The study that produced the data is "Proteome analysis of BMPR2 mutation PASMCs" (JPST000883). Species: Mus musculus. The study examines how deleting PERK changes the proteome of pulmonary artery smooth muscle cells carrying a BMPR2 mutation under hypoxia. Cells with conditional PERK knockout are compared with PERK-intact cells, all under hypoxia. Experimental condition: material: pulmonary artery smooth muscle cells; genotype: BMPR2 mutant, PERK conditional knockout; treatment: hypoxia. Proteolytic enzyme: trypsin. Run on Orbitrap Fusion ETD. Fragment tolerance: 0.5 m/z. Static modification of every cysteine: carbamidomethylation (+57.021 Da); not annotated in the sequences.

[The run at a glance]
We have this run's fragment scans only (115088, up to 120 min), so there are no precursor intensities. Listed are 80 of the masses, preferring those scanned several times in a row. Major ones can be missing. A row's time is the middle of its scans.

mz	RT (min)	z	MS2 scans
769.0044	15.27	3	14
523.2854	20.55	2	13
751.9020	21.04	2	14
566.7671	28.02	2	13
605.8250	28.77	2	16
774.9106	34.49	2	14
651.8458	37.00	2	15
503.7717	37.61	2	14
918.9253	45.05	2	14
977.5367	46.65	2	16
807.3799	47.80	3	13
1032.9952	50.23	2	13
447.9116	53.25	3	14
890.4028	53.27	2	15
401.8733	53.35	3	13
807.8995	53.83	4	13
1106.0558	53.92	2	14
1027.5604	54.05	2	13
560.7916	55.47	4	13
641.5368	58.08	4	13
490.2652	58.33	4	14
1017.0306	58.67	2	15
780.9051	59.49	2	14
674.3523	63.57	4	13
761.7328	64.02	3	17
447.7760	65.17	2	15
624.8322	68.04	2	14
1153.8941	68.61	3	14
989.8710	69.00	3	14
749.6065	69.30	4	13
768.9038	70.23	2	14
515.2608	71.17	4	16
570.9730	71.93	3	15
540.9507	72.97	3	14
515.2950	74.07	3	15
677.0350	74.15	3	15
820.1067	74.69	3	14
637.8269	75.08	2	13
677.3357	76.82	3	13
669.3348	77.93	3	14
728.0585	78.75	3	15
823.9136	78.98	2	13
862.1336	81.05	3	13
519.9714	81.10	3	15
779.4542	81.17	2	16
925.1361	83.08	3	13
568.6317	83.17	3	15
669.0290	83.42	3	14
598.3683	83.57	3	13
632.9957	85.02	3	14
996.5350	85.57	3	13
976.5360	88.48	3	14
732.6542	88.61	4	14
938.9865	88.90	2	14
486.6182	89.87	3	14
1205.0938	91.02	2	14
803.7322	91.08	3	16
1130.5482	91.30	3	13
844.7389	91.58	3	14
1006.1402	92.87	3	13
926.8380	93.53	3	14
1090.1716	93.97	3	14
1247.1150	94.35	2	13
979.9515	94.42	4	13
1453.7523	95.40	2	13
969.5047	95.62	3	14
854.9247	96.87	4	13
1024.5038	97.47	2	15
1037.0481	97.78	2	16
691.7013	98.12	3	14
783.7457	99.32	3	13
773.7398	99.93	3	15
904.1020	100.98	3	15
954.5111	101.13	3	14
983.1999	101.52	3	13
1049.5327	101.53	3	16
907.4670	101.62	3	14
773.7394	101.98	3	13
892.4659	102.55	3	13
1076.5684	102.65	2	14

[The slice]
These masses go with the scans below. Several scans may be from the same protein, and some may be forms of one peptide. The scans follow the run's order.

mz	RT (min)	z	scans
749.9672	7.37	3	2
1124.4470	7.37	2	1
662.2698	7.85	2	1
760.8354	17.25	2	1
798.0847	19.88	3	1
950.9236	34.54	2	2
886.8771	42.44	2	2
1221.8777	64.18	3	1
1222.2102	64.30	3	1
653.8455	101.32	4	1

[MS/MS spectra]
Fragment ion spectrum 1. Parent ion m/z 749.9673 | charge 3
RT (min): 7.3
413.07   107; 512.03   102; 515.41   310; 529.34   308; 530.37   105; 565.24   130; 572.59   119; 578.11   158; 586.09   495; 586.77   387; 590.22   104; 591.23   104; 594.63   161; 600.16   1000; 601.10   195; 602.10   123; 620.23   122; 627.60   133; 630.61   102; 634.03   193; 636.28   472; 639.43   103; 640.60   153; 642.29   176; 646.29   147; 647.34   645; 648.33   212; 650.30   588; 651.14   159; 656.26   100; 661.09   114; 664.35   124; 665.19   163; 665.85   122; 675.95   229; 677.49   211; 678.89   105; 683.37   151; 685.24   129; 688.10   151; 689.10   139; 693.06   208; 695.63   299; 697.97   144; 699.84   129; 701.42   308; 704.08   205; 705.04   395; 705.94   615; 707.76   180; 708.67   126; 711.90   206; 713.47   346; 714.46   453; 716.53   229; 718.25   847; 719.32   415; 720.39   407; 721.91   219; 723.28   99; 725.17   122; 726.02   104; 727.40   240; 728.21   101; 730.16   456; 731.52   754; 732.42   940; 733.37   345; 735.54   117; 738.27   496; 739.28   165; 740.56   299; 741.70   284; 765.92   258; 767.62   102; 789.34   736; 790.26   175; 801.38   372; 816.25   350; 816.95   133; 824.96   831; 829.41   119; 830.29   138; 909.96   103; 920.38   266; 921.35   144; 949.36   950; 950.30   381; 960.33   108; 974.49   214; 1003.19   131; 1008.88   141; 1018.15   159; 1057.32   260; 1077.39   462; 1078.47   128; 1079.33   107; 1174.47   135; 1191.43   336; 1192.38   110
Call: GRSPSDCCHNQCAAGCTGPR
P(correct): 99%
From: Epidermal growth factor receptor (Egfr, Q01279)
Labelled peaks:
mz,ion
600.16,b6
949.36,y9
718.25,y7
824.96,y14(2+)
789.34,y8
647.34,y6
650.30,b11(2+)
586.09,b10(2+)
1077.39,y10
730.16,b12(2+)
719.32,y7 iso1
950.30,y9 iso1
801.38,b14(2+)
1191.43,y11
529.34,b9(2+)
920.38,b8
1057.32,b9
765.92,b13(2+)
974.49,y17(2+)
648.33,y6 iso1
601.10,b6 iso1
790.26,y8 iso1
921.35,b8 iso1
1078.47,y10 iso1
1192.38,y11 iso1
960.33,b17(2+)
590.22,y5
909.96,b16(2+)

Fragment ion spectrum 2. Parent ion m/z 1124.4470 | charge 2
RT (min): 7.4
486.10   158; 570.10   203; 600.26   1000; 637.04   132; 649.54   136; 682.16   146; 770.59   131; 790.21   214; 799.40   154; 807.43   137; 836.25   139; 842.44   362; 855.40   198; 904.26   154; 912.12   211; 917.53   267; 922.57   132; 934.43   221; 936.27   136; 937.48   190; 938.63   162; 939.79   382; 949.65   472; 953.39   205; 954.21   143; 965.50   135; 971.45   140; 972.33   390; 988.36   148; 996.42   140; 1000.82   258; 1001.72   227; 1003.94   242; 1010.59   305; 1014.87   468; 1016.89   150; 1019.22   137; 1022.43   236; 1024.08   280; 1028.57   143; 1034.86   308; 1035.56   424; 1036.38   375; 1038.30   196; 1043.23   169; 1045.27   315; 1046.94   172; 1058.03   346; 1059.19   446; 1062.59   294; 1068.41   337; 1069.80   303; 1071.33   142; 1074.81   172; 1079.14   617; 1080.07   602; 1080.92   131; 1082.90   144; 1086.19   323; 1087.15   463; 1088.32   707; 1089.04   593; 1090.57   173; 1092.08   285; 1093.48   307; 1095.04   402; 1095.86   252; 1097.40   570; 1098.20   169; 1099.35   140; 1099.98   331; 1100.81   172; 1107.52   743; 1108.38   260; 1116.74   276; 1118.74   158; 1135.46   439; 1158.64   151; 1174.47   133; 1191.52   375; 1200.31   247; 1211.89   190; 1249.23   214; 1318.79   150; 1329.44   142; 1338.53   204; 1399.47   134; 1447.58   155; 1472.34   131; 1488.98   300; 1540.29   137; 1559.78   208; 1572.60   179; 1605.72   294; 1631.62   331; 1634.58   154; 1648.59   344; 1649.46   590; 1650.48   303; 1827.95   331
Same neutral mass as scan 1, at another charge and at about the same time. Recurring here: that scan's b6, y9 and y11.
Call: GRSPSDCCHNQCAAGCTGPR
P(correct): 90%
From: Epidermal growth factor receptor (Egfr, Q01279)
Labelled peaks:
mz,ion
600.26,b6
949.65,y9
1191.52,y11
1648.59,y14
1174.47,y11-NH3

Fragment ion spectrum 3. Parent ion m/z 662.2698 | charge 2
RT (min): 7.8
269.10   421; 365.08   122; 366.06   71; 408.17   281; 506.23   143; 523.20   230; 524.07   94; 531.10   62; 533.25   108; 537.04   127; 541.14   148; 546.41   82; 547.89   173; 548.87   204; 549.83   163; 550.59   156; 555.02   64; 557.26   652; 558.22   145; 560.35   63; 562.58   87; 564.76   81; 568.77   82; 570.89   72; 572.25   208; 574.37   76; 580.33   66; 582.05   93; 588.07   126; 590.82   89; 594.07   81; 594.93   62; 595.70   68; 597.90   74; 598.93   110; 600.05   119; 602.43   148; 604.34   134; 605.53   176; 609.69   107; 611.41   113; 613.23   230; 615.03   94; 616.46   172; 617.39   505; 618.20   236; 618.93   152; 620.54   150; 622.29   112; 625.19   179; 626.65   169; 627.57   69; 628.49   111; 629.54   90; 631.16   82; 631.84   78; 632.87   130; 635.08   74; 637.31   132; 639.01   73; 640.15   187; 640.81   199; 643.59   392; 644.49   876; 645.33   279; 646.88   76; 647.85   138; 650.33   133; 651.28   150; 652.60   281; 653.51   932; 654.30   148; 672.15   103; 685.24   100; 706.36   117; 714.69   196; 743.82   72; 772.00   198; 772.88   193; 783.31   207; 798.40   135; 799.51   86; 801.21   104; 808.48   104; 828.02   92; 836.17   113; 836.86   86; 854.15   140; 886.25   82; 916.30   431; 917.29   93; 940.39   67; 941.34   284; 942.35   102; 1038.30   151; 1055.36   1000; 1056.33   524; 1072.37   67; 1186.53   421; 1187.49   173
Call: HMNSAMEDSSSK
P(correct): 99%
From: Lysosomal-associated transmembrane protein 5 (Laptm5, Q61168)
Labelled peaks:
mz,ion
1055.36,y10
653.51,parent-H2O(2+)
1056.33,y10 iso1
916.30,b8
269.10,b2
1186.53,y11
941.34,y9
408.17,y4
523.20,y5 or b5-H2O
783.31,y7
1187.49,y11 iso1
541.14,b5
506.23,y5-NH3
365.08,b3-H2O
801.21,b7
672.15,b6
942.35,y9 iso1
917.29,b8 iso1
1072.37,b10-H2O

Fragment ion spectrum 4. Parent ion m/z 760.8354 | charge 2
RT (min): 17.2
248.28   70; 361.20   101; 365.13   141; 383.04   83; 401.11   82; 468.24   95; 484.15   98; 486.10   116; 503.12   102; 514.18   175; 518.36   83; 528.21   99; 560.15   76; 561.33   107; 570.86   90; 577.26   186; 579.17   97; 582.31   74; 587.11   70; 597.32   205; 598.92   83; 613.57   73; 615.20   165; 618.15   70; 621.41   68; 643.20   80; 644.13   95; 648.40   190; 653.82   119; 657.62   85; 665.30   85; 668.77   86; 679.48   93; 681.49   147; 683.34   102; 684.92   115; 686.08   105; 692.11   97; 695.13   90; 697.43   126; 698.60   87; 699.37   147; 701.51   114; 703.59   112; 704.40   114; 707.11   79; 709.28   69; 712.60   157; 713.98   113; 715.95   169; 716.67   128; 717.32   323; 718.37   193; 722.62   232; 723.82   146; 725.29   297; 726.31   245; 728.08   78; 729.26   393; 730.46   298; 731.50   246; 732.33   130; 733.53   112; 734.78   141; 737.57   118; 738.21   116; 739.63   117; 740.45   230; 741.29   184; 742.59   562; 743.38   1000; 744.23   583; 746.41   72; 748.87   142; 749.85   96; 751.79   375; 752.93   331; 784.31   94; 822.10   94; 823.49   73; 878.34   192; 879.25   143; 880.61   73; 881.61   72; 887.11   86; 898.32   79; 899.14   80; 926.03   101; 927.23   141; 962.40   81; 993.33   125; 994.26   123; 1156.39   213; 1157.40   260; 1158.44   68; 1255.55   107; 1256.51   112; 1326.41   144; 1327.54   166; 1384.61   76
Call: HGAVYDTCGPGCVK
P(correct): 90%
From: BMP-binding endothelial regulator protein (Bmper, Q8CJ69)
Labelled peaks:
mz,ion
751.79,parent-H2O(2+)
1156.39,y10
878.34,y8
615.20,a6
1326.41,y12
365.13,b4
993.33,y9
1255.55,y11
528.21,b5
643.20,b6
560.15,y5
248.28,b3-H2O

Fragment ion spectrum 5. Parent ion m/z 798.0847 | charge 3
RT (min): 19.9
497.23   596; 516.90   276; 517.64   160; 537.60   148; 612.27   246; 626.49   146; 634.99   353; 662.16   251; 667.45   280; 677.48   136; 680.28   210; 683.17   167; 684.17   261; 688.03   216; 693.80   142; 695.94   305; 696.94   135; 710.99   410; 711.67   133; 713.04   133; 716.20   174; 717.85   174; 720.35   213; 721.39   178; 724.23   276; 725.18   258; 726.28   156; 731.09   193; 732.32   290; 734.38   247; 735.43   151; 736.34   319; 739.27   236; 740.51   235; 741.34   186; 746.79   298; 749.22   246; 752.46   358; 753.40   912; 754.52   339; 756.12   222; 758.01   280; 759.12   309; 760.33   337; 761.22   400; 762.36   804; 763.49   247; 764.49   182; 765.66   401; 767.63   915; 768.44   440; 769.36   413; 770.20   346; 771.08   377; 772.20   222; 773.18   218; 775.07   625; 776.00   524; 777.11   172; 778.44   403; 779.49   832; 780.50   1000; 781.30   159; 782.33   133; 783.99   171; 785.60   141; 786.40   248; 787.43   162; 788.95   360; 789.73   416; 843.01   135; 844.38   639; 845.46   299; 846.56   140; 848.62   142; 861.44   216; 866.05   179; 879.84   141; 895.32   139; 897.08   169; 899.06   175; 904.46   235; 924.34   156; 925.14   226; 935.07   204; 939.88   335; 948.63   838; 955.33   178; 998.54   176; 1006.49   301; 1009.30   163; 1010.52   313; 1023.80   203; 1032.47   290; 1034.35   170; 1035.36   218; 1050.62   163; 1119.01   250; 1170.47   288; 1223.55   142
Call: RPAGSVQNPVYHNQPLHPAPGR
P(correct): 90%
From: Epidermal growth factor receptor (Egfr, Q01279)
Labelled peaks:
mz,ion
948.63,b17(2+)
844.38,y8
775.07,b14(2+)
497.23,y5
710.99,b13(2+)
1006.49,b10 or y18(2+)
845.46,y8 iso1
1032.47,b19(2+)
612.27,y11(2+)
693.80,y12(2+)
1223.55,y11

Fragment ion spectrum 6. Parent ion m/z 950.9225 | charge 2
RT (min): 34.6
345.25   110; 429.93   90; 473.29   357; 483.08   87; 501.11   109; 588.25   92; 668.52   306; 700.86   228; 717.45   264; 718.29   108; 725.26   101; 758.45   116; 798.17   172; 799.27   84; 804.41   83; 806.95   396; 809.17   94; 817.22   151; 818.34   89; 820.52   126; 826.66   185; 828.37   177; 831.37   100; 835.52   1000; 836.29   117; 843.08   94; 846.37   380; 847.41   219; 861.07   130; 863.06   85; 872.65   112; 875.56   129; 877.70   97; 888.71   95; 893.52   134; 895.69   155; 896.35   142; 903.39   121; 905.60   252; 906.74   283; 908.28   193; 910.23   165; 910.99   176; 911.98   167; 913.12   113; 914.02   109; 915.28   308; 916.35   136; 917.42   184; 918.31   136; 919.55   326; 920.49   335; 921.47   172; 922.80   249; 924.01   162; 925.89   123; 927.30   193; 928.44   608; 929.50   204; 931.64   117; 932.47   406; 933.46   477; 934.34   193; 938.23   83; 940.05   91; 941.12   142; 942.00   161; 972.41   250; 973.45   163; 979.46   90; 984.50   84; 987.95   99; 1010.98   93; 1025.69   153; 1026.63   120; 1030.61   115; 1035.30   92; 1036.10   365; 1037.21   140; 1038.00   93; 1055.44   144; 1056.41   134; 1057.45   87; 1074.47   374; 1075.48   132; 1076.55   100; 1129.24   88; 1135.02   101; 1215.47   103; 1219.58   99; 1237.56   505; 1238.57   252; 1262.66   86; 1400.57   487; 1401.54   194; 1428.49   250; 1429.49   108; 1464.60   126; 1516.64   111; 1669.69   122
Call: ACGPDYYEVEEDGIRK
P(correct): 99%
From: Epidermal growth factor receptor (Egfr, Q01279)
Labelled peaks:
mz,ion
835.52,y14(2+)
928.44,y8-NH3
1237.56,y10
1400.57,y11
806.95,y13(2+)
846.37,y7
1074.47,y9
473.29,y4
915.28,y15(2+)
717.45,y6
1238.57,y10 iso1
1428.49,b12
700.86,y11(2+)
847.41,y7 iso1
929.50,y8-NH3 iso1
1401.54,y11 iso1
828.37,y7-H2O
942.00,parent-H2O(2+)
1055.44,b9
1075.48,y9 iso1
1669.69,y14
758.45,y12(2+)
501.11,b5
718.29,y6 iso1
1429.49,b12 iso1
1219.58,y10-H2O
809.17,b7-H2O
588.25,y5
483.08,b5-H2O
938.23,b8-H2O

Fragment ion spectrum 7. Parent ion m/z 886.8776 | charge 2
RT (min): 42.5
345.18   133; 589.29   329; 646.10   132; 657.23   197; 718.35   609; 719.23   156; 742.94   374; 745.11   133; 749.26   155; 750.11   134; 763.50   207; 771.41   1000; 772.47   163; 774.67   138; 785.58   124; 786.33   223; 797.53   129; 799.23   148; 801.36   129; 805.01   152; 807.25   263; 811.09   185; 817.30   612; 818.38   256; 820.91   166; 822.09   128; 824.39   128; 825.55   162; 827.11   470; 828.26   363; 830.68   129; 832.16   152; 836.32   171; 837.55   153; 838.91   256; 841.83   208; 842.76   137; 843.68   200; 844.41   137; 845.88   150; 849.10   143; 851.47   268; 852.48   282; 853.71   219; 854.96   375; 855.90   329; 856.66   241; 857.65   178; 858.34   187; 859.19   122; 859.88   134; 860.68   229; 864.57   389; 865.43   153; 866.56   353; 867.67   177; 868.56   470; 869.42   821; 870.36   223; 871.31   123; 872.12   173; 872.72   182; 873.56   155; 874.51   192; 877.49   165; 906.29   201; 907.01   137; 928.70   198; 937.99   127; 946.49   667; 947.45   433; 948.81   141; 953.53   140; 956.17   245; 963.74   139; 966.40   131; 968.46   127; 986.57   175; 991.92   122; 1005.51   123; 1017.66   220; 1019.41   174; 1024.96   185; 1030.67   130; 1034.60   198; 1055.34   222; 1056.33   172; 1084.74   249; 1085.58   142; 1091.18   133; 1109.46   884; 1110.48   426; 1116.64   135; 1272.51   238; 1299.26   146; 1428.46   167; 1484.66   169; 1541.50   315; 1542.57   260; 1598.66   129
Relative to scan 6, the neutral mass is about 128.09 Da lighter. Shared peaks include scan 6's b9 and b12. Moved by the same mass: that scan's y4 to 345.18 (y3 here), y6 to 589.29 (y5 here), y7 to 718.35 (y6 here), y9 to 946.49 (y8 here), y10 to 1109.46 (y9 here).
Call: ACGPDYYEVEEDGIR
P(correct): 99%
From: Epidermal growth factor receptor (Egfr, Q01279)
Labelled peaks:
mz,ion
771.41,y13(2+)
1109.46,y9
946.49,y8
817.30,y7
718.35,y6
827.11,b7
947.45,y8 iso1
1110.48,y9 iso1
742.94,y12(2+)
589.29,y5
1541.50,y13
851.47,y14(2+)
1542.57,y13 iso1
818.38,y7 iso1
956.17,b8
1272.51,y10
1055.34,b9
1056.33,b9 iso1
1484.66,y12
1428.46,b12
719.23,y6 iso1
345.18,y3
646.10,b6-H2O
1598.66,b14

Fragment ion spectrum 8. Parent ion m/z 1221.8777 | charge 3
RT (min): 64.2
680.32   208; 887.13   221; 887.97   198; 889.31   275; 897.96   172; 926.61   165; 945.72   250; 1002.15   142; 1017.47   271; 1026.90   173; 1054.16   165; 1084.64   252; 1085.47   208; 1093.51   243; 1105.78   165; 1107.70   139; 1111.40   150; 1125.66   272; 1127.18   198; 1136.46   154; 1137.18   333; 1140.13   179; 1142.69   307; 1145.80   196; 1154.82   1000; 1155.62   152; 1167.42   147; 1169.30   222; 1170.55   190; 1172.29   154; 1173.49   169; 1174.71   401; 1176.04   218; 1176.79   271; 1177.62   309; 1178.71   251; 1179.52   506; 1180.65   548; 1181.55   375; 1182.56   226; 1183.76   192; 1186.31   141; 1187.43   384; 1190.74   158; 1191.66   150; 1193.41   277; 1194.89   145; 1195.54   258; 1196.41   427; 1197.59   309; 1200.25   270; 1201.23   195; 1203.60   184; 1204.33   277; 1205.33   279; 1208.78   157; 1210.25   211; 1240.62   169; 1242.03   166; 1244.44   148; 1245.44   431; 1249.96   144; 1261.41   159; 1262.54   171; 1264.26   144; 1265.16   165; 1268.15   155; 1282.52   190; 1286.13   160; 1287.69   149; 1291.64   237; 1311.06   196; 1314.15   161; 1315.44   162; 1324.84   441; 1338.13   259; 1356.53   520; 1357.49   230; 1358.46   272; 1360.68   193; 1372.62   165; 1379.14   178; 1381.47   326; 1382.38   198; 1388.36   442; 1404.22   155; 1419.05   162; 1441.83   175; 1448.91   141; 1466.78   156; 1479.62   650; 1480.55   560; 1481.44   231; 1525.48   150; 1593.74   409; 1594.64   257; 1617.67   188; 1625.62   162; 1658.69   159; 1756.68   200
Call: FQDEATCKDTCPPLMLYNPTTYQMDVNPEGK
P(correct): 90%
From: Epidermal growth factor receptor (Egfr, Q01279)
Labelled peaks:
mz,ion
1154.82,y20(2+)
1479.62,y13
1480.55,y13 iso1
1180.65,y10
1356.53,b11
1388.36,b23(2+)
1196.41,b10
1593.74,y14
1181.55,y10 iso1
1197.59,b10 iso1
889.31,y8
1017.47,y9
1594.64,y14 iso1
1357.49,b11 iso1
1756.68,y15
1617.67,b27(2+)
897.96,b15(2+)

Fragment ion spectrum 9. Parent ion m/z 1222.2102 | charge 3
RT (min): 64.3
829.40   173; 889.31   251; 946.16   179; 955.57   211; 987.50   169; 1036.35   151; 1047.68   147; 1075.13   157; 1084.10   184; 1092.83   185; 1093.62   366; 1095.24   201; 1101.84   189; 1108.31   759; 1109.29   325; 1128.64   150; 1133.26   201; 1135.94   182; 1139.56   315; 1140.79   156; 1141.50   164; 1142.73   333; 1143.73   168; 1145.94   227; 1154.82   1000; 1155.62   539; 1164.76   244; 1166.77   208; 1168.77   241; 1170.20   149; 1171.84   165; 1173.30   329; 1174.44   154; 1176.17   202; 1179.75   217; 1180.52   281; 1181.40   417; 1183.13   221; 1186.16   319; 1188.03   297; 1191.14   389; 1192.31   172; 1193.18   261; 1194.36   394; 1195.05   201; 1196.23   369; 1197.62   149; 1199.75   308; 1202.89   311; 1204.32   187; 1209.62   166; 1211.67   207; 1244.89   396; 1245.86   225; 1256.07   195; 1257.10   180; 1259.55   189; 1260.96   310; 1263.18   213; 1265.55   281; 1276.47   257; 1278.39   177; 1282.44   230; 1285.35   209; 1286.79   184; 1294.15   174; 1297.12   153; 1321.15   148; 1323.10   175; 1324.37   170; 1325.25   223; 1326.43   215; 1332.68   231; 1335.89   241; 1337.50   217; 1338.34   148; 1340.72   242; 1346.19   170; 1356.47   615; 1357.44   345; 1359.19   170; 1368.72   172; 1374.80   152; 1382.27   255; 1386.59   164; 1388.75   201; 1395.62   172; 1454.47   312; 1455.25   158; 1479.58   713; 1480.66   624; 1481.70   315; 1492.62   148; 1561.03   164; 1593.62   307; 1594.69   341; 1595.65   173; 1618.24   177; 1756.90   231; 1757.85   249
Call: FQDEATCKDTCPPLMLYNPTTYQMDVNPEGK as its M+1 isotope
P(correct): 40%
Other possibilities: FQDEATCKDTCPPLMLYNPTTYQ[Deamidated]MDVNPEGK (25%)
Either deamidation, or the instrument picked a heavier isotope.
From: Epidermal growth factor receptor (Egfr, Q01279), if the peptide is right
Labelled peaks (top candidate):
mz,ion
1154.82,y20(2+)
1479.58,y13
1480.66,y13 iso1
1356.47,b11
1196.23,b10
1357.44,b11 iso1
1594.69,y14 iso1
1593.62,y14
1180.52,y10
889.31,y8
1285.35,y22(2+)
1095.24,b9
1092.83,b18(2+)
1141.50,b19(2+)

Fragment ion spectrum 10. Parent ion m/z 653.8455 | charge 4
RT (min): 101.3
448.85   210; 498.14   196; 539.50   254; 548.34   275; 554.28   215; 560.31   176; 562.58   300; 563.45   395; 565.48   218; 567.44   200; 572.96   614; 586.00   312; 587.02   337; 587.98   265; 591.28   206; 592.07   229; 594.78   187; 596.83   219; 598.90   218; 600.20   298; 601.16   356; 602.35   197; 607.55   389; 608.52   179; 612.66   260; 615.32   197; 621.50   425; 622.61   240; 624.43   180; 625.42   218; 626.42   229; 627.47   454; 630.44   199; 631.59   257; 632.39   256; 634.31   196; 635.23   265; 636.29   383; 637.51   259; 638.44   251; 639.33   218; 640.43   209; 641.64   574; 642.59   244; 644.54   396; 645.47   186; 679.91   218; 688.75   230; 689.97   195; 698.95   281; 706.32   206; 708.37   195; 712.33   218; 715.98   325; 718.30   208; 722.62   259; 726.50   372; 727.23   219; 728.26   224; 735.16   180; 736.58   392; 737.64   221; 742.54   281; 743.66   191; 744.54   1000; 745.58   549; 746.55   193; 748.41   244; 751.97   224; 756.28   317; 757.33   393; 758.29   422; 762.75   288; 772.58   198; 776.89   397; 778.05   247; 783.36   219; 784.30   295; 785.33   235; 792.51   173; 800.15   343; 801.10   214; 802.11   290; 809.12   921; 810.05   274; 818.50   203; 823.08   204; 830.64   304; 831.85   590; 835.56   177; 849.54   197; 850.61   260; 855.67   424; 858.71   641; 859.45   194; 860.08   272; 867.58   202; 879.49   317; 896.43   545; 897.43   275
Call: STVFLSVGAIEGSPPSADLPSLQPSR
P(correct): 50%
Other possibilities: VIHDNFGIVEGLM[Oxidation]TTVHAITATQK as its M+1 isotope (25%)
Different peptides fit this precursor.
From: SH3 and multiple ankyrin repeat domains protein 3 (Shank3, Q4ACU6), if the peptide is right
Labelled peaks (top candidate):
mz,ion
858.71,b18(2+)
726.50,y14(2+)
600.20,y5
784.30,y7
548.34,b5

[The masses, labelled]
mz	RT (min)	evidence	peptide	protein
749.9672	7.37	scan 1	GRSPSDCCHNQCAAGCTGPR	Egfr
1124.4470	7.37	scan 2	GRSPSDCCHNQCAAGCTGPR	Egfr
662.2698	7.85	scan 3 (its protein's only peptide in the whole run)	HMNSAMEDSSSK	Laptm5 (rests on one peptide)
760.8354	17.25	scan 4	HGAVYDTCGPGCVK	Bmper
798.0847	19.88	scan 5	RPAGSVQNPVYHNQPLHPAPGR	Egfr
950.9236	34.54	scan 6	ACGPDYYEVEEDGIRK	Egfr
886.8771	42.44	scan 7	ACGPDYYEVEEDGIR	Egfr
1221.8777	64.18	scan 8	FQDEATCKDTCPPLMLYNPTTYQMDVNPEGK	Egfr
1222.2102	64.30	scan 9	FQDEATCKDTCPPLMLYNPTTYQMDVNPEGK as its M+1 isotope (only a guess)	Egfr, if the peptide is right
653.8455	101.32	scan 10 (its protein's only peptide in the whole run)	STVFLSVGAIEGSPPSADLPSLQPSR (only a guess)	Shank3, if the peptide is right (rests on one peptide)

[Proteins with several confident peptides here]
- Scans 1, 2, 5, 6, 7 and 8: 5 peptides of Epidermal growth factor receptor (Egfr, Q01279). These scans cover residues 225-244, 254-284, 310-325 and 1100-1121 of its 1210 residues. Scan 9 may belong here too.